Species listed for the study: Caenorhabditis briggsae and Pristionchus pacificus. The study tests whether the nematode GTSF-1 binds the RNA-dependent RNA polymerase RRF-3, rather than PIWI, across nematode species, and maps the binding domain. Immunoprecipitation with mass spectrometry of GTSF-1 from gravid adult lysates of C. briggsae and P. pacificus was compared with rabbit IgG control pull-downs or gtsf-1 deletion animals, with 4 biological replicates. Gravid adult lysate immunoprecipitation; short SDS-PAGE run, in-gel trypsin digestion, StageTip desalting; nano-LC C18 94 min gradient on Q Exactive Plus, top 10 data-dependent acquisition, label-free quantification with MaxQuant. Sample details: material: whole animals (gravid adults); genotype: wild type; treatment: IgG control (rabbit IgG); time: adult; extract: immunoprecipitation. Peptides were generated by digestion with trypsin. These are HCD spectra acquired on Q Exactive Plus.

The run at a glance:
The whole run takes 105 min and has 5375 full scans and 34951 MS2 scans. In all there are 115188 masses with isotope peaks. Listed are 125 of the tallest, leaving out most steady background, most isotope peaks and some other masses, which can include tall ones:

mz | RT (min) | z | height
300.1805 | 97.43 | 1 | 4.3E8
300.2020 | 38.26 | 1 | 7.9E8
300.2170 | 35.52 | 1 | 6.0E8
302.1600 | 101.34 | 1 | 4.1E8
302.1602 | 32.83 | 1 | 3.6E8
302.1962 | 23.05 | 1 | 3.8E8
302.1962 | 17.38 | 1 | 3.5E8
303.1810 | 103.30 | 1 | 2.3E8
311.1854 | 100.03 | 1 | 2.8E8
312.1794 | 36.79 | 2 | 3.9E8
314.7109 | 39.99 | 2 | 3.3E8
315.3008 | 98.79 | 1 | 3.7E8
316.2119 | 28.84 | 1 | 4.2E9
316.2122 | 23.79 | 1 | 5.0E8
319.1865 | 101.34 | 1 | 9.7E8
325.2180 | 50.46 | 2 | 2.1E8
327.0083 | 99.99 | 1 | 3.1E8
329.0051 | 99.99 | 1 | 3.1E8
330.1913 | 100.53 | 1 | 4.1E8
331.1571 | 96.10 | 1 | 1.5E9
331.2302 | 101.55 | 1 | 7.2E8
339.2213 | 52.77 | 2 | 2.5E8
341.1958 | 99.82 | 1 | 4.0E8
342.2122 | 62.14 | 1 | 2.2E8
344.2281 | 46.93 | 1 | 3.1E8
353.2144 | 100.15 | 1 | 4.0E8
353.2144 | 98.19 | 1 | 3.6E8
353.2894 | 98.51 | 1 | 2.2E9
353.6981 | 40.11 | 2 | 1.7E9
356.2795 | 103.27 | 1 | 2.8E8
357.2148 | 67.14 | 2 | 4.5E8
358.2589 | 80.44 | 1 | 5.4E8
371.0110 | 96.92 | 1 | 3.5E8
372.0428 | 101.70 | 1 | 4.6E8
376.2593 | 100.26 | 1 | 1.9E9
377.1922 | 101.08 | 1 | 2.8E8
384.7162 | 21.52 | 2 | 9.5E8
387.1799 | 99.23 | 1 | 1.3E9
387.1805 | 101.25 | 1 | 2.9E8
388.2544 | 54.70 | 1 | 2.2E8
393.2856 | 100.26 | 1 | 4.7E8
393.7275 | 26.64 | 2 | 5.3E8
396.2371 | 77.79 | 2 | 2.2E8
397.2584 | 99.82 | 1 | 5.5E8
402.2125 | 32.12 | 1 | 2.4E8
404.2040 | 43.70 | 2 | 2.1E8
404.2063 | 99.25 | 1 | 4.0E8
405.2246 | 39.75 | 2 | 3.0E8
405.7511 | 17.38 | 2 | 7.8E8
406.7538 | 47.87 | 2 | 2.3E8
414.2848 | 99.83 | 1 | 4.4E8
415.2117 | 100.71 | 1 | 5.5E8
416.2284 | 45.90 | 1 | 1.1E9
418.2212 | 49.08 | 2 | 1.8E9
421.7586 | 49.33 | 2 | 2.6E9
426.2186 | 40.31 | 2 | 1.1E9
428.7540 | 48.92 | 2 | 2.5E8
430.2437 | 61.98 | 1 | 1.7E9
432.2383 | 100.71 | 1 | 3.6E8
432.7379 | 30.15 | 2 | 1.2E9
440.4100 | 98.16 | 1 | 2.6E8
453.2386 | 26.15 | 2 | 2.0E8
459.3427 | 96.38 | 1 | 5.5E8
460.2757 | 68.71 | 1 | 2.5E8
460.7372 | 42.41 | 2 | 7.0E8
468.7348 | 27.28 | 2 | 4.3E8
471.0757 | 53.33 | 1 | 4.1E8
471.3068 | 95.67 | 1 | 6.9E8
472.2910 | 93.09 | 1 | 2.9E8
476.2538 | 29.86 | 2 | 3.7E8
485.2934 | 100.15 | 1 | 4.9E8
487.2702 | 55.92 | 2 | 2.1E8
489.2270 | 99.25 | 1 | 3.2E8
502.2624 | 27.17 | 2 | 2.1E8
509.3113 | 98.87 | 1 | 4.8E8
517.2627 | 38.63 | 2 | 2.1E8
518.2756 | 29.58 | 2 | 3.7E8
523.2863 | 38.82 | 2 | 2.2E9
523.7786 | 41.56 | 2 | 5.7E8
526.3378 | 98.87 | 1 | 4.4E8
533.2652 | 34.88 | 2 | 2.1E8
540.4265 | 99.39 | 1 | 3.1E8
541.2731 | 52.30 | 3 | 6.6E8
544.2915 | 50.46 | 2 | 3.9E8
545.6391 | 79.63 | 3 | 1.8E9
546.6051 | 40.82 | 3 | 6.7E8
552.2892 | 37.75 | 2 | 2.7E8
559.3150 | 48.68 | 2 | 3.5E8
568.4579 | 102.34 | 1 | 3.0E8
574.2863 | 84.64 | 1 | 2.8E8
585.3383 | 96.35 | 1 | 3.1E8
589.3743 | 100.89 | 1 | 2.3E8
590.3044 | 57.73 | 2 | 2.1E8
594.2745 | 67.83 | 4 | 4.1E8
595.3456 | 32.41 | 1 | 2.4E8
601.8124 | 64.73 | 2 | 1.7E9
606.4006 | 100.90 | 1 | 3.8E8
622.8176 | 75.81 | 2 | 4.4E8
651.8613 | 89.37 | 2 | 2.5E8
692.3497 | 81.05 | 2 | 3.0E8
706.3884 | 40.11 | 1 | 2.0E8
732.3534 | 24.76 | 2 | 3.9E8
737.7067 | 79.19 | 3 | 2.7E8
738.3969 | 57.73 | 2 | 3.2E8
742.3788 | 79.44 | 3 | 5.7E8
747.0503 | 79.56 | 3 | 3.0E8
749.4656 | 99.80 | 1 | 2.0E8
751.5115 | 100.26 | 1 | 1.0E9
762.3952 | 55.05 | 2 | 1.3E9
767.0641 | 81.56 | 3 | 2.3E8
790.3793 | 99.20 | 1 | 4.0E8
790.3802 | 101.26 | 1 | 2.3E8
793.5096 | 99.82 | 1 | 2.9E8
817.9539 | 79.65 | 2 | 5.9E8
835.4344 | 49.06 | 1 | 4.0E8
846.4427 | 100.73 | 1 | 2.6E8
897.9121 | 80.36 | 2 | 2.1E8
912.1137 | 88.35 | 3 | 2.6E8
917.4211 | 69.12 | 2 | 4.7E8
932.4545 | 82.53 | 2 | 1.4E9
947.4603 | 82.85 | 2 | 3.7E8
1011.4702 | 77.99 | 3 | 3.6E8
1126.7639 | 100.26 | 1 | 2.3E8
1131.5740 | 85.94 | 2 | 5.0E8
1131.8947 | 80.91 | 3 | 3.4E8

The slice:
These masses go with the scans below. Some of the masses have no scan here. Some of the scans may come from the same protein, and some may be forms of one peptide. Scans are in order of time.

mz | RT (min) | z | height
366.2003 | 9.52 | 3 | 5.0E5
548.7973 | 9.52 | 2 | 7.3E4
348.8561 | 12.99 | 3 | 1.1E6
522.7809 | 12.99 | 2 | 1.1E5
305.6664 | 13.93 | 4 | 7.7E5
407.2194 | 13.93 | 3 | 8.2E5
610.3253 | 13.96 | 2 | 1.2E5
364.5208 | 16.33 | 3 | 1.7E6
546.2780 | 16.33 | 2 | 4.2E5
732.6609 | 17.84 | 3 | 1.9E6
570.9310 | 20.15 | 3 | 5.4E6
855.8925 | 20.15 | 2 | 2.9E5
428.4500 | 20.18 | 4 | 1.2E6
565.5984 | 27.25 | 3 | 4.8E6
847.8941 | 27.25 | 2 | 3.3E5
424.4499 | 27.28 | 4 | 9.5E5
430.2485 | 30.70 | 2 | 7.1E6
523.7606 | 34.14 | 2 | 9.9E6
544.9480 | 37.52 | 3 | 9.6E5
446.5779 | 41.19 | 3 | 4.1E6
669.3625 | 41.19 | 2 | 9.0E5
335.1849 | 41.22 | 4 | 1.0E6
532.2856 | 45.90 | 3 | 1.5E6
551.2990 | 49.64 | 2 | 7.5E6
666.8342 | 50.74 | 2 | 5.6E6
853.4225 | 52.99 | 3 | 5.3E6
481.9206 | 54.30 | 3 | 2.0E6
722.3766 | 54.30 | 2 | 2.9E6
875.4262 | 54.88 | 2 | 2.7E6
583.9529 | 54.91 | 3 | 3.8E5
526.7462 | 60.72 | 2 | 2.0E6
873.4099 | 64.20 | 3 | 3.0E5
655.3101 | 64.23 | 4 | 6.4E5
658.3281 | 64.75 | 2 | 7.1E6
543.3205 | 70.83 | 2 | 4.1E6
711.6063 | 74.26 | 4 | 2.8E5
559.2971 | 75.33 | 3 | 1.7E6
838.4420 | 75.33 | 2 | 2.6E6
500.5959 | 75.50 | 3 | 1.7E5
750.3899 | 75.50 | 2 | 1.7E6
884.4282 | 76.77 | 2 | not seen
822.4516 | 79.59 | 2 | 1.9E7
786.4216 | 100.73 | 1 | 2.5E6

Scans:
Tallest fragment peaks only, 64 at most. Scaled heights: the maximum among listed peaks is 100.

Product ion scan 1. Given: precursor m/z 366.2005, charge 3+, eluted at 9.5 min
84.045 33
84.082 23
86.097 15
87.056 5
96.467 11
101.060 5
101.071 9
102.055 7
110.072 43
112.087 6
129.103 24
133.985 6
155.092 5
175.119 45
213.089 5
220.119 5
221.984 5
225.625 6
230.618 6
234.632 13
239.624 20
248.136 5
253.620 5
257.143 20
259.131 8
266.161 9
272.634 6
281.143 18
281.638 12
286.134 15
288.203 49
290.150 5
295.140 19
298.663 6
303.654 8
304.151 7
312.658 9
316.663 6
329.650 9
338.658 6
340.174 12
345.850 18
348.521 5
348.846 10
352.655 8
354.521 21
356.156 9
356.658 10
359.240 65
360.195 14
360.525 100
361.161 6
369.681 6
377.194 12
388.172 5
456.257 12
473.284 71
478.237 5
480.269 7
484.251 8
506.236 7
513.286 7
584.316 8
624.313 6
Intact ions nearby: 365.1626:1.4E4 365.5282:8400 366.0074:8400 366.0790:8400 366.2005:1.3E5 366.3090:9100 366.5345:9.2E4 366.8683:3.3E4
Peptide matches: {"HKETQNALR": 0.90}
Peak labels: 84.05 = Imm-E-18; 84.08 = Imm-K-17; 86.10 = Imm-L/I; 87.06 = Imm-N; 101.07 = Imm-Q; 102.06 = Imm-E; 110.07 = Imm-H; 112.09 = Imm-R-17; 175.12 = y1; 239.62 = b4-18^2+; 266.16 = b2; 288.20 = y2; 303.65 = b5-18^2+; 312.66 = b5^2+; 359.24 = y3; 360.20 = p-18^3+; 360.53 = p-17^3+; 369.68 = b6^2+; 377.19 = b3-18; 456.26 = y4-17; 473.28 = y4; 478.24 = b4-18; 480.27 = y8^2+; 584.32 = y5-17; 624.31 = b5

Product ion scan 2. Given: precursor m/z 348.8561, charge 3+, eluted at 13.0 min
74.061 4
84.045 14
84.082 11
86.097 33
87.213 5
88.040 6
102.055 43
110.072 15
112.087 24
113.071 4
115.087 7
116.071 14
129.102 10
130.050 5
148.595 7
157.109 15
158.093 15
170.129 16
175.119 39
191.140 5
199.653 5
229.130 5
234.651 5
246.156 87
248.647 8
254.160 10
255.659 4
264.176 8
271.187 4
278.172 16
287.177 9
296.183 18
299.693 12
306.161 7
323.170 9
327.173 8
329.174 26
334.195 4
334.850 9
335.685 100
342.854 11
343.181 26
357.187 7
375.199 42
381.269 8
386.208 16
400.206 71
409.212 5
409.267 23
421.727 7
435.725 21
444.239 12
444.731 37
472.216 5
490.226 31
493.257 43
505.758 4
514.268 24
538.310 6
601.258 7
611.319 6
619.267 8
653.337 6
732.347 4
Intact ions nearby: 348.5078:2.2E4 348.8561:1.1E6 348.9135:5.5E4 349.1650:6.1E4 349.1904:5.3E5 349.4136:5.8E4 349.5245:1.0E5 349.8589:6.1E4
Peptide matches: {"RRLEDAER": 0.85, "RRLEDEAR": 0.10}
These differ by one swap of neighbours.
Peak labels for the leading candidate: 84.05 = Imm-E-18; 86.10 = Imm-L/I; 88.04 = Imm-D; 102.06 = Imm-E; 112.09 = Imm-R-17; 148.60 = b2-17^2+; 157.11 = b2^2+; 158.09 = y1-17; 175.12 = y1; 278.17 = b4^2+; 296.18 = b2-17; 327.17 = b5-17^2+; 335.69 = b5^2+; 342.85 = p-18^3+; 343.18 = p-17^3+; 357.19 = y3-18; 375.20 = y3; 409.27 = b3-17; 435.73 = b7^2+; 444.73 = y7^2+; 472.22 = y4-18; 490.23 = y4; 538.31 = b4-17; 601.26 = y5-18; 619.27 = y5; 653.34 = b5-17; 732.35 = y6

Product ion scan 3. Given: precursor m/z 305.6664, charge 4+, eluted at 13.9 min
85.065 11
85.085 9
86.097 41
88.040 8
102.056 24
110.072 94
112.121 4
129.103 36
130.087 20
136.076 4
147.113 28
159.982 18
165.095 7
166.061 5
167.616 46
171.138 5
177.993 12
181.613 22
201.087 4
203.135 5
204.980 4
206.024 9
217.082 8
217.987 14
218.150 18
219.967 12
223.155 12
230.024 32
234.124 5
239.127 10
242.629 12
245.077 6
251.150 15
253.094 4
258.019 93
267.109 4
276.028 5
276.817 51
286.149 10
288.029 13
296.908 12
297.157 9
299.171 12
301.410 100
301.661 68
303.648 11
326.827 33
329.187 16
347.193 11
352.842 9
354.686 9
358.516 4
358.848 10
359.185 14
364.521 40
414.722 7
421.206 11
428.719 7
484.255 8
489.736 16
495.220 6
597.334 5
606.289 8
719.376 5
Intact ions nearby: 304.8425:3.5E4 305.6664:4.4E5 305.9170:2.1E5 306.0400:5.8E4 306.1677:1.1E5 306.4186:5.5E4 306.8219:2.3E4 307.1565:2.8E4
Peptide matches: {"KLHDELHEAK": 0.99}
Peak labels: 86.10 = Imm-L/I; 88.04 = Imm-D; 102.06 = Imm-E; 110.07 = Imm-H; 129.10 = y1-18; 130.09 = y1-17; 147.11 = y1; 165.10 = y3-18^2+; 181.61 = b3-17^2+; 201.09 = int(EA); 217.08 = int(DE-28); 218.15 = y2; 223.16 = int(LH-28); 239.13 = b4-17^2+; 242.63 = y4^2+; 245.08 = int(DE); 251.15 = int(LH); 253.09 = int(HD); 267.11 = int(HE); 299.17 = y5^2+; 301.41 = p-17^4+; 301.66 = p-17^4+ isotope; 303.65 = b5-17^2+; 326.83 = y8^3+; 347.19 = y3; 354.69 = y6-18^2+; 358.52 = b9^3+; 364.52 = y9^3+; 421.21 = y7^2+; 428.72 = b7-17^2+; 484.26 = y4; 489.74 = y8^2+; 495.22 = int(LHDE); 597.33 = y5; 606.29 = b5-17; 719.38 = b6-17

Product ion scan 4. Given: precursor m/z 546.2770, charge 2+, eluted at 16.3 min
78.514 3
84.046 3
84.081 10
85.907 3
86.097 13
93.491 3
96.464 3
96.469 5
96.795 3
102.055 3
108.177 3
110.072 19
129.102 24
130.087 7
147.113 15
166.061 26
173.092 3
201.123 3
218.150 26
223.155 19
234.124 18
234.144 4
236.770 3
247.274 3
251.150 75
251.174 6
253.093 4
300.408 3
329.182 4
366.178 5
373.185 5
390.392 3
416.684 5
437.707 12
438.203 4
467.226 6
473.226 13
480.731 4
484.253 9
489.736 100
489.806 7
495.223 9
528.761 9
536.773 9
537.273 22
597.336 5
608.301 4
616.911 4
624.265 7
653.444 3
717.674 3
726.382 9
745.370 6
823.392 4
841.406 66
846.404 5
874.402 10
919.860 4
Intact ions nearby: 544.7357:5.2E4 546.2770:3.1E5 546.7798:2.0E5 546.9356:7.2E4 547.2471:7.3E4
Relative to scan 3, the neutral mass is about 128.10 Da lighter. Shared peaks include scan 3's y1, y2, y4, y5 and y8^2+.
Peptide matches: {"LHDELHEAK": 0.99}
Peak labels: 84.05 = Imm-E-18; 84.08 = Imm-K-17; 86.10 = Imm-L/I; 102.06 = Imm-E; 110.07 = Imm-H; 129.10 = y1-18; 130.09 = y1-17; 147.11 = y1; 201.12 = y2-17; 218.15 = y2; 223.16 = a2; 251.15 = b2; 253.09 = int(HD); 329.18 = y3-18; 366.18 = b3; 373.19 = b6^2+; 437.71 = b7^2+; 467.23 = y4-17; 473.23 = b8^2+; 480.73 = y8-18^2+; 484.25 = y4; 489.74 = y8^2+; 495.22 = b4; 537.27 = p-18^2+; 597.34 = y5; 608.30 = b5; 726.38 = y6; 745.37 = b6; 823.39 = y7-18; 841.41 = y7; 874.40 = b7

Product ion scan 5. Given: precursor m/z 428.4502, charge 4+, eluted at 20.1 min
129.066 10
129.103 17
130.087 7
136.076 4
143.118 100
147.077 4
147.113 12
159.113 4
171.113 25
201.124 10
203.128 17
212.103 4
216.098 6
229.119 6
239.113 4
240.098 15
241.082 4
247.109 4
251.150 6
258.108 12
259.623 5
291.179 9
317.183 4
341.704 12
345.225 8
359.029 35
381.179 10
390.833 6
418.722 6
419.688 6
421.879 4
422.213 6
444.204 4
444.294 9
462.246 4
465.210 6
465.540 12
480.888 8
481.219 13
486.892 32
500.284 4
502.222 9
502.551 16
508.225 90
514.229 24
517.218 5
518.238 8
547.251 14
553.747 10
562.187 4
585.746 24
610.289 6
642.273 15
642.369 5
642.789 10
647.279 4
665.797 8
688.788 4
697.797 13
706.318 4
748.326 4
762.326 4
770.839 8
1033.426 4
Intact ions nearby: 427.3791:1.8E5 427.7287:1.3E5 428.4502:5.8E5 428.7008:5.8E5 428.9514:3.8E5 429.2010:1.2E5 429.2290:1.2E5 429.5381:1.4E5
Peptide matches: {"AVEQLHEEQEHSM(+15.99)K": 0.99}
Peak labels: 129.10 = y1-18; 130.09 = y1-17; 143.12 = a2; 147.11 = y1; 171.11 = b2; 259.62 = y4^2+; 317.18 = y3-64; 381.18 = y3; 390.83 = y9^3+; 444.20 = b11^3+; 514.23 = y12^3+; 517.22 = y8^2+; 518.24 = y4; 547.25 = y13^3+; 553.75 = y9-64^2+; 585.75 = y9^2+; 647.28 = y5; 697.80 = y11-17^2+; 706.32 = y11^2+; 762.33 = y12-17^2+; 770.84 = y12^2+; 1033.43 = y8

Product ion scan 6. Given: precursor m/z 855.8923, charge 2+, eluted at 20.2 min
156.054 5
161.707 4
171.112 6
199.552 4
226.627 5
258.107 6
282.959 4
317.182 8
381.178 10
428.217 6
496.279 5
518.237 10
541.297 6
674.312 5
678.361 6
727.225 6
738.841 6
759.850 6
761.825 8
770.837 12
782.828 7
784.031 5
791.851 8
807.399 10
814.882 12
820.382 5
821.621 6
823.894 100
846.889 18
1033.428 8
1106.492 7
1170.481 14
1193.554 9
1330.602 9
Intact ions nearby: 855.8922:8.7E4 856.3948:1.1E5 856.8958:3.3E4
Same neutral mass as scan 5, at another charge and at about the same time. The peaks in common include scan 5's b2, y3, y4, y8 and y12^2+.
Peptide matches: {"AVEQLHEEQEHSM(+15.99)K": 0.99}
Peak labels: 171.11 = b2; 258.11 = int(EQ); 317.18 = y3-64; 381.18 = y3; 428.22 = b4; 518.24 = y4; 541.30 = b5; 678.36 = b6; 738.84 = y12-64^2+; 761.83 = y12-18^2+; 770.84 = y12^2+; 782.83 = b13^2+; 807.40 = b7; 820.38 = y13^2+; 823.89 = p-64^2+; 846.89 = p-18^2+; 1033.43 = y8; 1106.49 = y9-64; 1170.48 = y9; 1193.55 = b10; 1330.60 = b11

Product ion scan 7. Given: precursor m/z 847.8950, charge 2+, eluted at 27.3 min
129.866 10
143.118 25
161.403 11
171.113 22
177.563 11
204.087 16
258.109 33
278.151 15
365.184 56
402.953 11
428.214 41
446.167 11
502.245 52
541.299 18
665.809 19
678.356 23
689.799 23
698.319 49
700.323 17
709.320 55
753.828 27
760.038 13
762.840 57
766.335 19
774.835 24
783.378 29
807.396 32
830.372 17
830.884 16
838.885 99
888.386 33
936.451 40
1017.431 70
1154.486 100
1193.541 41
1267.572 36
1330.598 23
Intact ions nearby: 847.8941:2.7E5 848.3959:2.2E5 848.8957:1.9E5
Compared with scan 6, this peptide measures about 15.99 Da lighter. Shared peaks include that scan's b2, b4, b5, b6, b7, b10 and b11. Shifted by that mass, divided by the ion's charge: that scan's b13^2+ to 774.84, y3 to 365.18, y4 to 502.25, y8 to 1017.43, y9 to 1154.49.
Peptide matches: {"AVEQLHEEQEHSMK": 0.99}
Peak labels: 143.12 = a2; 171.11 = b2; 258.11 = int(EQ); 278.15 = y2; 365.18 = y3; 428.21 = b4; 502.25 = y4; 541.30 = b5; 665.81 = b11^2+; 678.36 = b6; 689.80 = y11-17^2+; 698.32 = y11^2+; 709.32 = b12^2+; 753.83 = y12-18^2+; 762.84 = y12^2+; 774.84 = b13^2+; 807.40 = b7; 838.89 = p-18^2+; 888.39 = y7; 1017.43 = y8; 1154.49 = y9; 1193.54 = b10; 1267.57 = y10; 1330.60 = b11

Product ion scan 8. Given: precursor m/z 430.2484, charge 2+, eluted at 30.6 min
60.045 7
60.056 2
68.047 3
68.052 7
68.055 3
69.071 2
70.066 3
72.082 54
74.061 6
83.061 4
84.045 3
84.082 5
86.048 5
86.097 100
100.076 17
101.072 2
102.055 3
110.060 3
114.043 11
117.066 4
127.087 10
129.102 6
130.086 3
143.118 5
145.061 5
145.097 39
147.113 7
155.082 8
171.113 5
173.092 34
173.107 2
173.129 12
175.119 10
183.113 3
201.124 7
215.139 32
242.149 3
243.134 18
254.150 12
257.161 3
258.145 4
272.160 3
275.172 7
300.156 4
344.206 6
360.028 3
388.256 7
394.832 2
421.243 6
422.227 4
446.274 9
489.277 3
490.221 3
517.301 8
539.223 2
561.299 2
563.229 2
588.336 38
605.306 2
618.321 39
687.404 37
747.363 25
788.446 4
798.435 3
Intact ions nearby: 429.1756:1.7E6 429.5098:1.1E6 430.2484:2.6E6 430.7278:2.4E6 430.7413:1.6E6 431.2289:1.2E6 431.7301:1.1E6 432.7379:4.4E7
Peptide matches: {"ATVAELQK": 0.99}
Peak labels: 72.08 = Imm-V; 74.06 = Imm-T; 84.05 = Imm-E-18; 84.08 = Imm-K-17; 86.10 = Imm-L/I; 101.07 = Imm-Q; 102.06 = Imm-E; 129.10 = y1-18; 130.09 = y1-17; 143.12 = int(VA-28); 145.10 = a2; 147.11 = y1; 155.08 = b2-18; 171.11 = int(VA); 173.09 = b2; 173.13 = int(TV-28); 183.11 = int(TV-18); 201.12 = int(TV); 215.14 = int(EL-28); 242.15 = int(LQ); 243.13 = int(EL); 254.15 = b3-18; 257.16 = y2-18; 258.15 = y2-17; 272.16 = b3; 275.17 = y2; 300.16 = int(VAE); 344.21 = y6^2+; 388.26 = y3; 421.24 = p-18^2+; 517.30 = y4; 588.34 = y5; 687.40 = y6; 788.45 = y7

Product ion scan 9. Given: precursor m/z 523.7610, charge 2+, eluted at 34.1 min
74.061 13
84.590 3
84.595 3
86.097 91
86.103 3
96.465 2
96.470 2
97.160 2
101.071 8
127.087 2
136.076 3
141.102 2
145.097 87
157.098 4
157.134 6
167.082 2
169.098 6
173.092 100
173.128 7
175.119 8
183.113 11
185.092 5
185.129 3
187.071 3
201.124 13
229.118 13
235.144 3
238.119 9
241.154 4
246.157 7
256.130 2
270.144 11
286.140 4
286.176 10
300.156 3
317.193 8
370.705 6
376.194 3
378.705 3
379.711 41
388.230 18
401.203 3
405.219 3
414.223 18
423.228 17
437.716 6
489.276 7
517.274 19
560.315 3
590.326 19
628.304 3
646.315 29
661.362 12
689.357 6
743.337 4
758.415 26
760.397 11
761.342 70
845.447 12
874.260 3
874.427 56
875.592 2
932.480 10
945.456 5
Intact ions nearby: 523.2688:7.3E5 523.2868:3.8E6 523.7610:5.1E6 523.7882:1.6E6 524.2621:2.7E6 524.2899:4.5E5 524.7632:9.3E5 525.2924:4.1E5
Peptide matches: {"TALDEEAAAR": 0.99}
Peak labels: 74.06 = a1; 86.10 = Imm-L/I; 145.10 = a2; 157.13 = int(AL-28); 173.09 = b2; 175.12 = y1; 185.13 = int(AL); 201.12 = int(LD-28); 229.12 = int(LD); 246.16 = y2; 286.18 = b3; 300.16 = int(ALD); 317.19 = y3; 388.23 = y4; 401.20 = b4; 437.72 = y8^2+; 517.27 = y5; 628.30 = y6-18; 646.32 = y6; 743.34 = y7-18; 761.34 = y7; 874.43 = y8; 945.46 = y9

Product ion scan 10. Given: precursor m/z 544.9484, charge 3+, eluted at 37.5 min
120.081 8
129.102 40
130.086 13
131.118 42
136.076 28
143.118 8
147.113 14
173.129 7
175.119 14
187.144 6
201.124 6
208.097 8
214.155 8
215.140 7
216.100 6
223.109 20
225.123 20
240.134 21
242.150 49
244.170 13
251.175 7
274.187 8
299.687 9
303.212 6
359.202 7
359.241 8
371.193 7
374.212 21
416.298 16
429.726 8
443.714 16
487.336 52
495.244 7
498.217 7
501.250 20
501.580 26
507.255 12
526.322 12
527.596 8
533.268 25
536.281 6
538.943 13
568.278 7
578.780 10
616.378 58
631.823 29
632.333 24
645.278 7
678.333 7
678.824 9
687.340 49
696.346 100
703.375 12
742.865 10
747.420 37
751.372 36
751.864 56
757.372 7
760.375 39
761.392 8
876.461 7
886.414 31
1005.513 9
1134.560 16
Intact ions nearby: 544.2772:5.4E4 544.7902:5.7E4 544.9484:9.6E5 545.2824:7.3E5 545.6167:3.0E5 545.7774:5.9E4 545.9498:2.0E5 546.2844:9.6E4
Peptide matches: {"LQEKEEEMEALRK": 0.99}
Peak labels: 129.10 = y1-18; 130.09 = y1-17; 147.11 = y1; 214.16 = a2; 225.12 = b2-17; 242.15 = b2; 244.17 = y4^2+; 299.69 = y5-18^2+; 303.21 = y2; 371.19 = b3; 374.21 = y6^2+; 416.30 = y3; 429.73 = y7-18^2+; 443.71 = b7^2+; 487.34 = y4; 507.26 = y12^3+; 538.94 = p-18^3+; 616.38 = y5; 631.82 = y10^2+; 687.34 = y11-18^2+; 696.35 = y11^2+; 747.42 = y6; 751.37 = y12-18^2+; 751.86 = y12-17^2+; 757.37 = b6; 760.38 = y12^2+; 876.46 = y7; 886.41 = b7; 1005.51 = y8

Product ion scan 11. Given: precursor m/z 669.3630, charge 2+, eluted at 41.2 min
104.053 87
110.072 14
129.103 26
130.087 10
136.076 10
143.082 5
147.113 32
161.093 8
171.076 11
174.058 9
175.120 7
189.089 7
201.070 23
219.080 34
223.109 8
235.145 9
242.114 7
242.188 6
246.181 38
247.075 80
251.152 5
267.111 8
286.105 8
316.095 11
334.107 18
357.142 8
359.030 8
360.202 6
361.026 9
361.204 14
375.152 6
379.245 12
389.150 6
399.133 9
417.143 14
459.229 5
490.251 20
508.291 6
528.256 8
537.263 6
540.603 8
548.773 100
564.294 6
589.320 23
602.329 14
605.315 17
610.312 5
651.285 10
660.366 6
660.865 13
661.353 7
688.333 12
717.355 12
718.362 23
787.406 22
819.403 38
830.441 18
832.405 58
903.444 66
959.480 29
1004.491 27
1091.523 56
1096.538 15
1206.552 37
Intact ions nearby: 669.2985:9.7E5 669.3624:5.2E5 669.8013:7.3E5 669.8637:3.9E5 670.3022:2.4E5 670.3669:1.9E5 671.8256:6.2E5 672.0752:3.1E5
Peptide matches: {"KLHELDLENAR": 0.99}
Peak labels: 110.07 = Imm-H; 175.12 = y1; 242.19 = b2; 360.20 = y3; 379.25 = b3; 508.29 = b4; 548.77 = y9^2+; 602.33 = y5; 605.32 = y10^2+; 660.37 = p-18^2+; 717.36 = y6; 830.44 = y7; 959.48 = y8; 1096.54 = y9
Another precursor seems to contribute: MDSTANEVEDVK/2 at m/z 669.30, with 147.11 = y1; 246.18 = y2; 247.08 = b2; 334.11 = b3; 490.25 = y4; 589.32 = y5; 718.36 = y6; 832.41 = y7; 903.44 = y8; 1004.49 = y9; 1091.52 = y10; 1206.55 = y11

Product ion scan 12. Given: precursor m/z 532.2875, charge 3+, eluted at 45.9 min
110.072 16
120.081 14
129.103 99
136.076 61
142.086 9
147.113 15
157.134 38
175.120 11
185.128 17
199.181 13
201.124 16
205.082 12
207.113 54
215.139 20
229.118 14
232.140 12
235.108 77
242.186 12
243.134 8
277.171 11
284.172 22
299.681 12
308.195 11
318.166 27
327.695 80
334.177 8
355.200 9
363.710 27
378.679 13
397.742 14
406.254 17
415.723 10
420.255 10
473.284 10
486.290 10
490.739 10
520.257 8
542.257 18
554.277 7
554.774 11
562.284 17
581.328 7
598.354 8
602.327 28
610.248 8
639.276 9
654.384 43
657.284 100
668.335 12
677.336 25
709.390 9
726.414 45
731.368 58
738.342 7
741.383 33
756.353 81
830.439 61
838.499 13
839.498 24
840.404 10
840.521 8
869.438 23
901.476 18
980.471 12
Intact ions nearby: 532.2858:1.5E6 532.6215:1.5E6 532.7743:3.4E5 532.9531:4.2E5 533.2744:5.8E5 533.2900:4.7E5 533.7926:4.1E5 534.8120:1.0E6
Peptide matches: {"IKEVQQLVDEEHK": 0.99}
Peak labels: 110.07 = Imm-H; 129.10 = y1-18; 147.11 = y1; 201.12 = int(EV-28); 207.11 = y3^2+; 229.12 = int(EV); 242.19 = b2; 284.17 = y2; 299.68 = b5^2+; 355.20 = b6-17^2+; 363.71 = b6^2+; 378.68 = y6^2+; 420.26 = b7^2+; 490.74 = y8-17^2+; 542.26 = y4; 554.28 = y9-18^2+; 581.33 = b5-17; 598.35 = b5; 639.28 = y5-18; 657.28 = y5; 668.34 = y11-18^2+; 677.34 = y11^2+; 709.39 = b6-17; 726.41 = b6; 738.34 = y6-18; 741.38 = y12^2+; 756.35 = y6; 839.50 = b7; 869.44 = y7; 980.47 = y8-17

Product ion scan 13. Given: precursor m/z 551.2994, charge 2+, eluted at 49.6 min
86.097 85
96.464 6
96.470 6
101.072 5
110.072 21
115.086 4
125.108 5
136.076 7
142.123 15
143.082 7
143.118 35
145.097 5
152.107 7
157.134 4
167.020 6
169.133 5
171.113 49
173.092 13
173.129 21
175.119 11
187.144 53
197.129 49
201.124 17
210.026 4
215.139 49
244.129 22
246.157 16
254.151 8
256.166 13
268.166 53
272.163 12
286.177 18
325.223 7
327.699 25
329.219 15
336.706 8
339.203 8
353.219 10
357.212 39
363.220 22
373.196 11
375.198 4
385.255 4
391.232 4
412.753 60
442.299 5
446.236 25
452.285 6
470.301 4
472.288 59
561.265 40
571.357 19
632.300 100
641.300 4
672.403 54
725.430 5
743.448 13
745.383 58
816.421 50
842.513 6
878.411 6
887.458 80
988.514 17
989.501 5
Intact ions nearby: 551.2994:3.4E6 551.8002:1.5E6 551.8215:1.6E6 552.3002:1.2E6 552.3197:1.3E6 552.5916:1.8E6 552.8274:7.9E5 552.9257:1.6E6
Peptide matches: {"LTAALADAEAR": 0.99}
Peak labels: 86.10 = Imm-L/I; 115.09 = int(AA-28); 143.08 = int(AA); 145.10 = int(TA-28); 173.09 = int(TA); 175.12 = y1; 187.14 = a2; 197.13 = b2-18; 215.14 = b2; 244.13 = int(TAA); 246.16 = y2; 256.17 = int(AAL); 268.17 = b3-18; 286.18 = b3; 329.22 = a4; 339.20 = b4-18; 357.21 = b4; 373.20 = y7^2+; 375.20 = y3; 446.24 = y4; 452.29 = b5-18; 470.30 = b5; 561.27 = y5; 632.30 = y6; 745.38 = y7; 816.42 = y8; 887.46 = y9; 988.51 = y10

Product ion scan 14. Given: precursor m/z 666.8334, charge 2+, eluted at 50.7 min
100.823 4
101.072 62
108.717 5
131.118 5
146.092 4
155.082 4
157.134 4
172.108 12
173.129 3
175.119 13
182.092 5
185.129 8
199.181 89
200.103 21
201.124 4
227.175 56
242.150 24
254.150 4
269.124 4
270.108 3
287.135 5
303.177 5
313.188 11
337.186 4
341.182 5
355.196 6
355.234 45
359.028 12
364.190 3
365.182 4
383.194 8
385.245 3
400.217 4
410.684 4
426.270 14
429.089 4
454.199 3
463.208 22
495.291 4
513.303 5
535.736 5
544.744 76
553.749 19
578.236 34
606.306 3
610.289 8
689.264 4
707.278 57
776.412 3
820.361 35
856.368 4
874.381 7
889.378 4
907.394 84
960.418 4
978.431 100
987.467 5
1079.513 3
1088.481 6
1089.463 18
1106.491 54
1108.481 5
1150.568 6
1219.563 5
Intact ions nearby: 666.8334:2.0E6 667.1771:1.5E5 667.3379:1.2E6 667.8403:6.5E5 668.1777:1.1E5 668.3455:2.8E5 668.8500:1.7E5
Peptide matches: {"ILQASLEDC(+57.02)QR": 0.99}
Peak labels: 101.07 = Imm-Q; 172.11 = int(QA-28); 173.13 = int(SL-28); 175.12 = y1; 199.18 = a2; 200.10 = int(QA); 201.12 = int(SL); 227.18 = b2; 242.15 = int(LQ); 269.12 = int(QAS-18); 287.14 = int(QAS); 303.18 = y2; 313.19 = int(LQA); 355.23 = b3; 400.22 = int(LQAS); 410.68 = y6^2+; 426.27 = b4; 454.20 = y7^2+; 463.21 = y3; 495.29 = b5-18; 513.30 = b5; 544.74 = y9-18^2+; 553.75 = y9^2+; 578.24 = y4; 610.29 = y10^2+; 689.26 = y5-18; 707.28 = y5; 820.36 = y6; 889.38 = y7-18; 907.39 = y7; 960.42 = y8-18; 978.43 = y8; 1088.48 = y9-18; 1089.46 = y9-17; 1106.49 = y9; 1219.56 = y10

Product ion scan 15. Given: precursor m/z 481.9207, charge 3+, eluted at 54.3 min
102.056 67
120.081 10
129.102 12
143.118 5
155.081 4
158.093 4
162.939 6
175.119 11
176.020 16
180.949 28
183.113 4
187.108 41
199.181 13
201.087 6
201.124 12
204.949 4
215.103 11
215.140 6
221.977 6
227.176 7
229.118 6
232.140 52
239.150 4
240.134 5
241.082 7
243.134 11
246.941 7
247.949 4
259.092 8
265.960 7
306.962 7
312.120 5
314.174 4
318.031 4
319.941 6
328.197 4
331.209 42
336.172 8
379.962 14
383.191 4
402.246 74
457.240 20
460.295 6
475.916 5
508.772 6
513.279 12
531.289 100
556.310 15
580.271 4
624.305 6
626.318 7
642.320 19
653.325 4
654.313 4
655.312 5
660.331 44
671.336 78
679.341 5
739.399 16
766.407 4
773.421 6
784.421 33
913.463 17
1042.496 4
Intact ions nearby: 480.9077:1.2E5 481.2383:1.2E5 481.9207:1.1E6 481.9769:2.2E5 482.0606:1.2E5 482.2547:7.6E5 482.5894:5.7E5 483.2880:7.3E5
Peptide matches: {"KQAEVDLEEAVGR": 0.99}
Peak labels: 102.06 = Imm-E; 120.08 = b2-18^2+; 158.09 = y1-17; 175.12 = y1; 187.11 = int(VD-28); 201.09 = int(AE); 201.12 = int(EV-28); 215.10 = int(VD); 215.14 = int(LE-28); 229.12 = int(EV); 232.14 = y2; 239.15 = b2-18; 240.13 = b2-17; 241.08 = int(EE-18); 243.13 = int(LE); 259.09 = int(EE); 328.20 = b3; 331.21 = y3; 336.17 = b6^2+; 402.25 = y4; 457.24 = b4; 475.92 = p-18^3+; 513.28 = y5-18; 531.29 = y5; 556.31 = b5; 626.32 = b12-18^2+; 642.32 = y6-18; 653.33 = b6-18; 654.31 = b6-17; 660.33 = y6; 671.34 = b6; 766.41 = b7-18; 773.42 = y7; 784.42 = b7; 913.46 = b8; 1042.50 = b9

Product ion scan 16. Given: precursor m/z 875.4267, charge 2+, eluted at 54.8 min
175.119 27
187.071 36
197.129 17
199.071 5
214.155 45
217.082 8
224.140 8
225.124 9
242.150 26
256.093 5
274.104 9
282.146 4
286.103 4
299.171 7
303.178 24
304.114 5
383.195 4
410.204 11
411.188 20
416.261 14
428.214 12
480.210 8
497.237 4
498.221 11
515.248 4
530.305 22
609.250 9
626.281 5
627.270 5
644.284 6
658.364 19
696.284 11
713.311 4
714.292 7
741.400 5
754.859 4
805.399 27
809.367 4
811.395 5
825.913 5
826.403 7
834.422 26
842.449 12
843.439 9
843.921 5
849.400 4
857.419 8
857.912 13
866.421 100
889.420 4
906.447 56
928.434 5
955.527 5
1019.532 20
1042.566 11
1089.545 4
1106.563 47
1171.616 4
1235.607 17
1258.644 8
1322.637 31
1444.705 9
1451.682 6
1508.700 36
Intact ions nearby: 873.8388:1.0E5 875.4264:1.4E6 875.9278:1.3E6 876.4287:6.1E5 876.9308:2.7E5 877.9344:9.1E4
Peptide matches: {"QLGESESLTM(+15.99)QNLQR": 0.99}
Peak labels: 175.12 = y1; 187.07 = int(GE); 199.07 = int(ES-18); 214.16 = a2; 217.08 = int(ES); 224.14 = b2-18; 225.12 = b2-17; 242.15 = b2; 256.09 = int(GES-18); 274.10 = int(GES); 282.15 = b3-17; 286.10 = int(SES-18); 299.17 = b3; 303.18 = y2; 304.11 = int(SES); 410.20 = b4-18; 411.19 = b4-17; 416.26 = y3; 428.21 = b4; 497.24 = b5-18; 498.22 = b5-17; 515.25 = b5; 530.31 = y4; 626.28 = b6-18; 644.28 = b6; 658.36 = y5; 713.31 = b7-18; 714.29 = b7-17; 741.40 = y6-64; 754.86 = y13^2+; 805.40 = y6; 811.40 = y14^2+; 842.45 = y7-64; 866.42 = p-18^2+; 889.42 = y7-17; 906.45 = y7; 928.43 = b9-17; 955.53 = y8-64; 1019.53 = y8; 1042.57 = y9-64; 1089.55 = y9-17; 1106.56 = y9; 1235.61 = y10; 1258.64 = y11-64; 1322.64 = y11; 1444.71 = y13-64; 1451.68 = y12; 1508.70 = y13

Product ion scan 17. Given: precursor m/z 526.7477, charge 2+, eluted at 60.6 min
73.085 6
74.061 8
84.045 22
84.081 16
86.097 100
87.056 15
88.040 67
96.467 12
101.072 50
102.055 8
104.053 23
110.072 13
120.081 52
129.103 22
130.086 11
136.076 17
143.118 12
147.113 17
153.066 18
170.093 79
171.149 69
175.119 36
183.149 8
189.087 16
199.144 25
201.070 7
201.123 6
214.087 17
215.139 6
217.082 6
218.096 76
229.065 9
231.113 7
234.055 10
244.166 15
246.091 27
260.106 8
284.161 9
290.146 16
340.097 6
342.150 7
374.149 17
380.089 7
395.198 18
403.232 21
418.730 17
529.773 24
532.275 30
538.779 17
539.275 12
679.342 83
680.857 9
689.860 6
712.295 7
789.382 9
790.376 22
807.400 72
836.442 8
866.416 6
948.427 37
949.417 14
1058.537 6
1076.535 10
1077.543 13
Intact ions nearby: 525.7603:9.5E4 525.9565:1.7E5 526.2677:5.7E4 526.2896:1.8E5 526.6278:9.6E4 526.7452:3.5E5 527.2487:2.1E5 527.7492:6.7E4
Peptide matches: {"NMQFEIDR": 0.99}
Peak labels: 84.05 = Imm-E-18; 86.10 = Imm-L/I; 87.06 = a1; 88.04 = Imm-D; 101.07 = Imm-Q; 102.06 = Imm-E; 104.05 = Imm-M; 120.08 = Imm-F; 175.12 = y1; 218.10 = a2; 229.07 = b2-17; 246.09 = b2; 260.11 = int(MQ); 290.15 = y2; 374.15 = b3; 395.20 = y6-18^2+; 403.23 = y3; 532.28 = y4; 679.34 = y5; 790.38 = y6-17; 807.40 = y6

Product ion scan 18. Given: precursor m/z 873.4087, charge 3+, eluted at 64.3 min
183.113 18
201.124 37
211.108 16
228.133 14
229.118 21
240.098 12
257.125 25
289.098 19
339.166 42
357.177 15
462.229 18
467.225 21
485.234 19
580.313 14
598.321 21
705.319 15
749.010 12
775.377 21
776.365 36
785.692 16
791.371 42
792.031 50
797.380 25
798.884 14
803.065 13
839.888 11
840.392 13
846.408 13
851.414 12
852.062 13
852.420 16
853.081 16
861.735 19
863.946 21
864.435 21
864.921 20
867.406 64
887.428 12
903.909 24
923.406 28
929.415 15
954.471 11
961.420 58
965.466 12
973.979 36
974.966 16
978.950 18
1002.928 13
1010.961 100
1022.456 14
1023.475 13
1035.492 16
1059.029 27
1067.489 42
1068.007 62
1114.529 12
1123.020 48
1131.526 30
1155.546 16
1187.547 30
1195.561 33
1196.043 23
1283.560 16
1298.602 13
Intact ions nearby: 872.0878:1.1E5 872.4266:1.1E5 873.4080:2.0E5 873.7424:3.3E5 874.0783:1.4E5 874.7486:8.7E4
Peptide matches: {"EVQQLVDEEHKNFVM(+15.99)AQDTADR": 0.99}
Peak labels: 201.12 = a2; 211.11 = b2-18; 228.13 = int(VQ); 229.12 = b2; 257.13 = int(QQ); 339.17 = b3-18; 357.18 = b3; 462.23 = y4; 467.23 = b4-18; 485.23 = b4; 580.31 = b5-18; 598.32 = b5; 705.32 = y6; 776.37 = y7; 798.88 = b13^2+; 867.41 = p-18^3+; 903.91 = y15^2+; 961.42 = y16^2+; 978.95 = y17-64^2+; 1010.96 = y17^2+; 1022.46 = y9; 1035.49 = y18-64^2+; 1067.49 = y18^2+; 1123.02 = y19-17^2+; 1131.53 = y19^2+; 1195.56 = y20^2+; 1283.56 = y11

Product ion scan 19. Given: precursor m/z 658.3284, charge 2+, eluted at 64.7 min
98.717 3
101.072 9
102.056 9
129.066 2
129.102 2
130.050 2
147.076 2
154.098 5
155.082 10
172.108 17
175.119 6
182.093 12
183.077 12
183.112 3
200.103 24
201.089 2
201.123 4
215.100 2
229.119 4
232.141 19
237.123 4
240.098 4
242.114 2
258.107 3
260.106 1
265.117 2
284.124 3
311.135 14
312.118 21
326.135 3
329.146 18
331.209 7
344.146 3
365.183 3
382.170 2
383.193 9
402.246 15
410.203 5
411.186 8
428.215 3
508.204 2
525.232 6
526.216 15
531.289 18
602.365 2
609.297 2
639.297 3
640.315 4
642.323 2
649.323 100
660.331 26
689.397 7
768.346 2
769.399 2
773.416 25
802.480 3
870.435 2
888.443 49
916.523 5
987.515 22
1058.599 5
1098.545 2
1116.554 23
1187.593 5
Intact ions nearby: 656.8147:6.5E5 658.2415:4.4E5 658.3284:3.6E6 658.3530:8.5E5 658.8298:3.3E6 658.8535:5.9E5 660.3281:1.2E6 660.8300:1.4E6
Against scan 15, this peptide measures about 128.10 Da lighter. The peaks in common include that scan's y1, y2, y3, y4, y5, y6 and y7. Shifted by that mass: scan 15's b3 to 200.10 (b2 here), b4 to 329.15 (b3 here), b5 to 428.22 (b4 here).
Peptide matches: {"QAEVDLEEAVGR": 0.99}
Peak labels: 101.07 = a1; 102.06 = Imm-E; 172.11 = a2; 175.12 = y1; 182.09 = b2-18; 183.08 = b2-17; 200.10 = b2; 201.09 = int(AE); 201.12 = int(EV-28); 229.12 = int(EV); 232.14 = y2; 311.14 = b3-18; 312.12 = b3-17; 326.14 = int(EVD-18); 329.15 = b3; 331.21 = y3; 344.15 = int(EVD); 402.25 = y4; 410.20 = b4-18; 411.19 = b4-17; 428.22 = b4; 525.23 = b5-18; 526.22 = b5-17; 531.29 = y5; 639.30 = b6-17; 642.32 = y6-18; 649.32 = p-18^2+; 660.33 = y6; 768.35 = b7-17; 773.42 = y7; 870.44 = y8-18; 888.44 = y8; 987.52 = y9; 1098.55 = y10-18; 1116.55 = y10; 1187.59 = y11

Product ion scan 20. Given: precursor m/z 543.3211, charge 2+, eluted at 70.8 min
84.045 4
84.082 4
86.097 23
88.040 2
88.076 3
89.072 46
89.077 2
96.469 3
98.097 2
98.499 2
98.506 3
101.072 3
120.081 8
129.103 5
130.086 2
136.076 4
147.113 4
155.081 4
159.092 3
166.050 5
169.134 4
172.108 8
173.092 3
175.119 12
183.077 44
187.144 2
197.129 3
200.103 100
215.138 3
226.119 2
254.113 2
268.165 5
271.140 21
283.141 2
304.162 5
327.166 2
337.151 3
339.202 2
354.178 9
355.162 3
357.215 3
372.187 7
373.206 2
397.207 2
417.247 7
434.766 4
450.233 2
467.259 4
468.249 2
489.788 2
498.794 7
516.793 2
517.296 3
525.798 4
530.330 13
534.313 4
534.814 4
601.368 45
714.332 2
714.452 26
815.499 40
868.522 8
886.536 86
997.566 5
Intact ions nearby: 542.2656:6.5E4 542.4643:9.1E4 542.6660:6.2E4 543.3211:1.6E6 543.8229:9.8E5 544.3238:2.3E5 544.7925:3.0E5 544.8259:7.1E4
Peptide matches: {"AQATIALLER": 0.99}
Peak labels: 84.05 = Imm-E-18; 86.10 = Imm-L/I; 101.07 = Imm-Q; 155.08 = int(AT-18); 172.11 = a2; 173.09 = int(AT); 175.12 = y1; 183.08 = b2-17; 187.14 = int(TI-28); 197.13 = int(TI-18); 200.10 = b2; 215.14 = int(TI); 254.11 = b3-17; 271.14 = b3; 304.16 = y2; 354.18 = b4-18; 355.16 = b4-17; 357.22 = int(ATIA); 372.19 = b4; 417.25 = y3; 434.77 = y8-18^2+; 467.26 = b5-18; 468.25 = b5-17; 498.79 = y9-18^2+; 530.33 = y4; 534.31 = p-18^2+; 534.81 = p-18^2+ isotope; 601.37 = y5; 714.45 = y6; 815.50 = y7; 868.52 = y8-18; 886.54 = y8; 997.57 = y9-17

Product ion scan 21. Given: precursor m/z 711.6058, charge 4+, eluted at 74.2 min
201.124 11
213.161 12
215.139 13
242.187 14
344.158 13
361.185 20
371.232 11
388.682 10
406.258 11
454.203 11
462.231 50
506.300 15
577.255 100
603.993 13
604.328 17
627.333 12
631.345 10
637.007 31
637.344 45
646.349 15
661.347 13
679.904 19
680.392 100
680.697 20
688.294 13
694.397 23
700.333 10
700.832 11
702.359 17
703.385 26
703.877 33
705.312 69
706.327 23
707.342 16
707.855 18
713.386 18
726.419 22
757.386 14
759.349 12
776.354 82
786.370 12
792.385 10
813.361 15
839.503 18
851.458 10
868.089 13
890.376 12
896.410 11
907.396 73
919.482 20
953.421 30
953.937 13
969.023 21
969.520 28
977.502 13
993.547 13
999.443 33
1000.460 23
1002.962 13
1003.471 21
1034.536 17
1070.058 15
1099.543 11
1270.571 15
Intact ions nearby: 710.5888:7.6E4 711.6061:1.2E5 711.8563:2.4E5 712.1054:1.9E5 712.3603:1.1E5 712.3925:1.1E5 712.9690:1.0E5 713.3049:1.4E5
Relative to scan 12, this peptide measures about 1248.55 Da heavier. Recurring here: scan 12's b2, b6 and b7. Shifted by that mass, divided by the ion's charge: that scan's y6^2+ to 1002.96 (y17^2+ here).
Peptide matches: {"IKEVQQLVDEEHKNFVMAQDTADR": 0.99}
Peak labels: 213.16 = int(LV); 242.19 = b2; 344.16 = y3-17; 361.19 = y3; 371.23 = b3; 388.68 = y7^2+; 454.20 = y8^2+; 462.23 = y4; 577.26 = y5; 646.35 = b16^3+; 688.29 = y6-17; 705.31 = y6; 707.34 = p-17^4+; 726.42 = b6; 776.35 = y7; 839.50 = b7; 868.09 = y22^3+; 890.38 = y8-17; 907.40 = y8; 919.48 = b15^2+; 953.42 = y16^2+; 969.02 = b16^2+; 969.52 = b16^2+ isotope; 1002.96 = y17^2+; 1003.47 = y17^2+ isotope; 1034.54 = b17^2+; 1070.06 = b18^2+

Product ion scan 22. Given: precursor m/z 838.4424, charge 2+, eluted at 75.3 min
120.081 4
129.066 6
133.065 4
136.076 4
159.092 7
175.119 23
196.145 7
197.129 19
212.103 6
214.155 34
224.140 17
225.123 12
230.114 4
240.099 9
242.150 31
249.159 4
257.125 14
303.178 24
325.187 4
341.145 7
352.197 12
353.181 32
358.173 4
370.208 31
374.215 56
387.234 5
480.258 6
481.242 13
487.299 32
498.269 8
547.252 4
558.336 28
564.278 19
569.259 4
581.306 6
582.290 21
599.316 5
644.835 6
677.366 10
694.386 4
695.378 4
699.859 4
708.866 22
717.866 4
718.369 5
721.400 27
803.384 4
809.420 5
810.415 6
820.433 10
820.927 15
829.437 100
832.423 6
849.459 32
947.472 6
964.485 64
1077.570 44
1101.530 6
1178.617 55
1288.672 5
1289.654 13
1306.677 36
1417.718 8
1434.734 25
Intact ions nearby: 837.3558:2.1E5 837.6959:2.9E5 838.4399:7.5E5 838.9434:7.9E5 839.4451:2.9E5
Peptide matches: {"QLQQTLDQYALAQR": 0.99}
Peak labels: 136.08 = Imm-Y; 175.12 = y1; 212.10 = int(QT-18); 214.16 = a2; 224.14 = b2-18; 225.12 = b2-17; 230.11 = int(QT); 242.15 = b2; 257.13 = int(QQ); 303.18 = y2; 352.20 = b3-18; 353.18 = b3-17; 358.17 = int(QQT); 370.21 = b3; 374.22 = y3; 480.26 = b4-18; 481.24 = b4-17; 487.30 = y4; 498.27 = b4; 558.34 = y5; 581.31 = b5-18; 582.29 = b5-17; 599.32 = b5; 644.84 = y11-18^2+; 694.39 = b6-18; 695.38 = b6-17; 708.87 = y12-18^2+; 717.87 = y12^2+; 718.37 = y12^2+ isotope; 721.40 = y6; 809.42 = b7-18; 829.44 = p-18^2+; 849.46 = y7; 964.49 = y8; 1077.57 = y9; 1101.53 = b9-17; 1178.62 = y10; 1288.67 = y11-18; 1289.65 = y11-17; 1306.68 = y11; 1417.72 = y12-17; 1434.73 = y12

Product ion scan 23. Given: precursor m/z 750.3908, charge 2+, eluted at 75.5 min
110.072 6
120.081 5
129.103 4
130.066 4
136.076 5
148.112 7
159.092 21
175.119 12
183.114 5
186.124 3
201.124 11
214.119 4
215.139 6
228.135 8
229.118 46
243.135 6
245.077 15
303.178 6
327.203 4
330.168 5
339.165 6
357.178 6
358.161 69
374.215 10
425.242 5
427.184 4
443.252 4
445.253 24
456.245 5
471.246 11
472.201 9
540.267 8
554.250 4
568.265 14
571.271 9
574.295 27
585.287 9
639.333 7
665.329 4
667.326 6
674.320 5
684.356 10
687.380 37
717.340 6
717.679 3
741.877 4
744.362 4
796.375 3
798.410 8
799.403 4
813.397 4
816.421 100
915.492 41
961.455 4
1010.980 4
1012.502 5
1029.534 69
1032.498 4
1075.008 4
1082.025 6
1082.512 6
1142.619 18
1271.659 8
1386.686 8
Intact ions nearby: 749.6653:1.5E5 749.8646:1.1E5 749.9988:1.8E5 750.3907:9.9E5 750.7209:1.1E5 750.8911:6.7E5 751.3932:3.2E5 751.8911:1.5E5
Peptide matches: {"IDELNVELEAAQR": 0.99}
Peak labels: 175.12 = y1; 186.12 = int(NV-28); 201.12 = a2; 214.12 = int(NV); 215.14 = int(EL-28); 228.14 = int(LN); 229.12 = b2; 243.14 = int(EL); 245.08 = int(DE); 303.18 = y2; 327.20 = int(LNV); 330.17 = a3; 339.17 = int(ELN-18); 357.18 = int(ELN); 358.16 = b3; 374.22 = y3; 443.25 = a4; 445.25 = y4; 456.25 = int(ELNV); 471.25 = b4; 472.20 = int(DELN); 568.27 = b5-17; 574.30 = y5; 585.29 = b5; 667.33 = b6-17; 684.36 = b6; 687.38 = y6; 741.88 = p-17^2+; 796.38 = b7-17; 798.41 = y7-18; 799.40 = y7-17; 813.40 = b7; 816.42 = y7; 915.49 = y8; 1012.50 = y9-17; 1029.53 = y9; 1142.62 = y10; 1271.66 = y11; 1386.69 = y12

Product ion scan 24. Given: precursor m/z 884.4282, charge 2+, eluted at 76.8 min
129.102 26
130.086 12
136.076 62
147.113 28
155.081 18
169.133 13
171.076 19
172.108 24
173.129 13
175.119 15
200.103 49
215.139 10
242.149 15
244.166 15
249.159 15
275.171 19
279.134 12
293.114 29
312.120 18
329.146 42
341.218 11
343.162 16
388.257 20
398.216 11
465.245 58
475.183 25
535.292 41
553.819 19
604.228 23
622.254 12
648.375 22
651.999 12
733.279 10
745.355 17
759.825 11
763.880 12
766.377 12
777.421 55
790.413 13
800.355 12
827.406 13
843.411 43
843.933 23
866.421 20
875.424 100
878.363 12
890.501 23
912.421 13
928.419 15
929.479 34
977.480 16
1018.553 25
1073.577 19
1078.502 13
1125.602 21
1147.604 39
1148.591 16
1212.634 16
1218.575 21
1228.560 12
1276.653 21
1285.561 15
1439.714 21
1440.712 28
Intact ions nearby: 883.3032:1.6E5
Peptide matches: {"QAEYEEQIEIM(+15.99)LQK": 0.99}
Peak labels: 129.10 = y1-18; 130.09 = y1-17; 136.08 = Imm-Y; 147.11 = y1; 172.11 = a2; 200.10 = b2; 242.15 = int(QI); 275.17 = y2; 293.11 = int(EY); 312.12 = b3-17; 329.15 = b3; 388.26 = y3; 475.18 = b4-17; 535.29 = y4; 604.23 = b5-17; 648.38 = y5; 733.28 = b6-17; 777.42 = y6; 875.42 = p-18^2+; 878.36 = b7; 890.50 = y7; 1018.55 = y8; 1147.60 = y9; 1276.65 = y10; 1439.71 = y11; 1440.71 = y11 isotope

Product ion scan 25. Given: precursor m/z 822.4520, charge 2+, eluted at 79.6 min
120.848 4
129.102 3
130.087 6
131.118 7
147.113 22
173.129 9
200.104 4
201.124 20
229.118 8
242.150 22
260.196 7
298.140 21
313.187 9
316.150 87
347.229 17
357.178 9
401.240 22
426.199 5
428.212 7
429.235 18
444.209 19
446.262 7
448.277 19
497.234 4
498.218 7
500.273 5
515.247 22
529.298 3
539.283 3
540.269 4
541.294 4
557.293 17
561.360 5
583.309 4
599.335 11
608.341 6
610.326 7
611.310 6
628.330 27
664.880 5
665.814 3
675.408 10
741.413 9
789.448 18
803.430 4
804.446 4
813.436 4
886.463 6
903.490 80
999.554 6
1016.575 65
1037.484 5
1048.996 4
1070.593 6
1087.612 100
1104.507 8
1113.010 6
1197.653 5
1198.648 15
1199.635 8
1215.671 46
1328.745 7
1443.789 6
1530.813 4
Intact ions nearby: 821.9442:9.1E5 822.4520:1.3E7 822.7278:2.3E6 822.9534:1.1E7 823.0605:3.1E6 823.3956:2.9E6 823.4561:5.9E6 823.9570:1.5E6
Peptide matches: {"ISDLQAINNNLTSIK": 0.99}
Peak labels: 129.10 = y1-18; 130.09 = y1-17; 147.11 = y1; 173.13 = a2; 200.10 = int(QA); 201.12 = b2; 229.12 = int(DL); 242.15 = int(LQ); 260.20 = y2; 298.14 = b3-18; 313.19 = int(LQA); 316.15 = b3; 347.23 = y3; 357.18 = int(DLQ); 401.24 = a4; 428.21 = int(DLQA); 429.24 = b4; 444.21 = int(SDLQ); 448.28 = y4; 500.27 = y9-17^2+; 529.30 = a5; 539.28 = b5-18; 540.27 = b5-17; 557.29 = b5; 561.36 = y5; 599.34 = y11-18^2+; 608.34 = y11^2+; 610.33 = b6-18; 611.31 = b6-17; 628.33 = b6; 664.88 = y12^2+; 675.41 = y6; 741.41 = b7; 789.45 = y7; 886.46 = y8-17; 903.49 = y8; 999.55 = y9-17; 1016.58 = y9; 1070.59 = y10-17; 1087.61 = y10; 1197.65 = y11-18; 1198.65 = y11-17; 1215.67 = y11; 1328.75 = y12; 1443.79 = y13; 1530.81 = y14

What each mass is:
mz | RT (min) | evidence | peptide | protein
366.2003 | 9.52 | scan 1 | HKETQNALR | Paramyosin (A0A2A6BN72)
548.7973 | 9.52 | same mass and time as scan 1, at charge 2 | HKETQNALR | Paramyosin (A0A2A6BN72)
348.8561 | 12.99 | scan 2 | RRLEDAER | Paramyosin (A0A2A6BN72)
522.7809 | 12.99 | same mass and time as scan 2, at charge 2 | RRLEDAER | Paramyosin (A0A2A6BN72)
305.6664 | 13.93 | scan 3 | KLHDELHEAK | Paramyosin (A0A2A6BN72)
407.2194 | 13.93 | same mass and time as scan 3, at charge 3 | KLHDELHEAK | Paramyosin (A0A2A6BN72)
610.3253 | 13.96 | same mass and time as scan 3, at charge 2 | KLHDELHEAK | Paramyosin (A0A2A6BN72)
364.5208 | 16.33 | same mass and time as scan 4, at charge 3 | LHDELHEAK | Paramyosin (A0A2A6BN72)
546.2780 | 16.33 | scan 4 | LHDELHEAK | Paramyosin (A0A2A6BN72)
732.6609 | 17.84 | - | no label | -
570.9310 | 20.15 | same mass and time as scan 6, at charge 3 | AVEQLHEEQEHSM(+15.99)K | Paramyosin (A0A2A6BN72)
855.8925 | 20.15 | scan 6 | AVEQLHEEQEHSM(+15.99)K | Paramyosin (A0A2A6BN72)
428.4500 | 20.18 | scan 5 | AVEQLHEEQEHSM(+15.99)K | Paramyosin (A0A2A6BN72)
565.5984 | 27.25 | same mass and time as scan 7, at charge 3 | AVEQLHEEQEHSMK | Paramyosin (A0A2A6BN72)
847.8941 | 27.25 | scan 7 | AVEQLHEEQEHSMK | Paramyosin (A0A2A6BN72)
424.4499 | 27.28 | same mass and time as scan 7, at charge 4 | AVEQLHEEQEHSMK | Paramyosin (A0A2A6BN72)
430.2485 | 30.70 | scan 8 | ATVAELQK | Paramyosin (A0A2A6BN72)
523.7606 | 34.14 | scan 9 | TALDEEAAAR | Paramyosin (A0A2A6BN72)
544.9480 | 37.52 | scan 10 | LQEKEEEMEALRK | Paramyosin (A0A2A6BN72)
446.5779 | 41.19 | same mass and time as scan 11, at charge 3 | KLHELDLENAR | Paramyosin (A0A2A6BN72)
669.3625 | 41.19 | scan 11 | KLHELDLENAR | Paramyosin (A0A2A6BN72)
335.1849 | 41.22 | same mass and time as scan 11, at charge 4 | KLHELDLENAR | Paramyosin (A0A2A6BN72)
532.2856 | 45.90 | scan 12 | IKEVQQLVDEEHK | Paramyosin (A0A2A6BN72)
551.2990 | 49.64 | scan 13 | LTAALADAEAR | Paramyosin (A0A2A6BN72)
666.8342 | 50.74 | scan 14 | ILQASLEDC(+57.02)QR | Paramyosin (A0A2A6BN72)
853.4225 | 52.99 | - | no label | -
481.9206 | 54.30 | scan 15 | KQAEVDLEEAVGR | Paramyosin (A0A2A6BN72)
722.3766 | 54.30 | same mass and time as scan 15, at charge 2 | KQAEVDLEEAVGR | Paramyosin (A0A2A6BN72)
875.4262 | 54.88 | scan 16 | QLGESESLTM(+15.99)QNLQR | Paramyosin (A0A2A6BN72)
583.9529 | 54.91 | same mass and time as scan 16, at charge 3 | QLGESESLTM(+15.99)QNLQR | Paramyosin (A0A2A6BN72)
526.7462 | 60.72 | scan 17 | NMQFEIDR | Paramyosin (A0A2A6BN72)
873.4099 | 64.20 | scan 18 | EVQQLVDEEHKNFVM(+15.99)AQDTADR | Paramyosin (A0A2A6BN72)
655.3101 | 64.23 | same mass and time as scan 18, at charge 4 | EVQQLVDEEHKNFVM(+15.99)AQDTADR | Paramyosin (A0A2A6BN72)
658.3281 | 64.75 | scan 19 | QAEVDLEEAVGR | Paramyosin (A0A2A6BN72)
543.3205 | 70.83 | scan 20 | AQATIALLER | Paramyosin (A0A2A6BN72)
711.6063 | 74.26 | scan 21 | IKEVQQLVDEEHKNFVMAQDTADR | Paramyosin (A0A2A6BN72)
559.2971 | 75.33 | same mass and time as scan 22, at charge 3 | QLQQTLDQYALAQR | Paramyosin (A0A2A6BN72)
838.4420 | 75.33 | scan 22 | QLQQTLDQYALAQR | Paramyosin (A0A2A6BN72)
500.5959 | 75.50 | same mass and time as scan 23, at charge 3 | IDELNVELEAAQR | Paramyosin (A0A2A6BN72)
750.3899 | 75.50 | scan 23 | IDELNVELEAAQR | Paramyosin (A0A2A6BN72)
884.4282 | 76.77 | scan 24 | QAEYEEQIEIM(+15.99)LQK | Paramyosin (A0A2A6BN72)
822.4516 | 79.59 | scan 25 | ISDLQAINNNLTSIK | Paramyosin (A0A2A6BN72)
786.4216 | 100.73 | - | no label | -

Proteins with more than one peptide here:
- Scans 1, 2, 3, 4, 5, 6, 7, 8, 9, 10, 11, 12, 13, 14, 15, 16, 17, 18, 19, 20, 21, 22, 23, 24 and 25: 23 peptides of Paramyosin (WBGene00113196, A0A2A6BN72, Pristionchus pacificus). These scans cover residues 247-254, 275-284, 327-340, 365-374, 390-402, 406-413, 434-443, 452-462, 506-537, 583-607, 631-658, 696-709, 764-772, 778-801 and 812-826 of its 875 residues.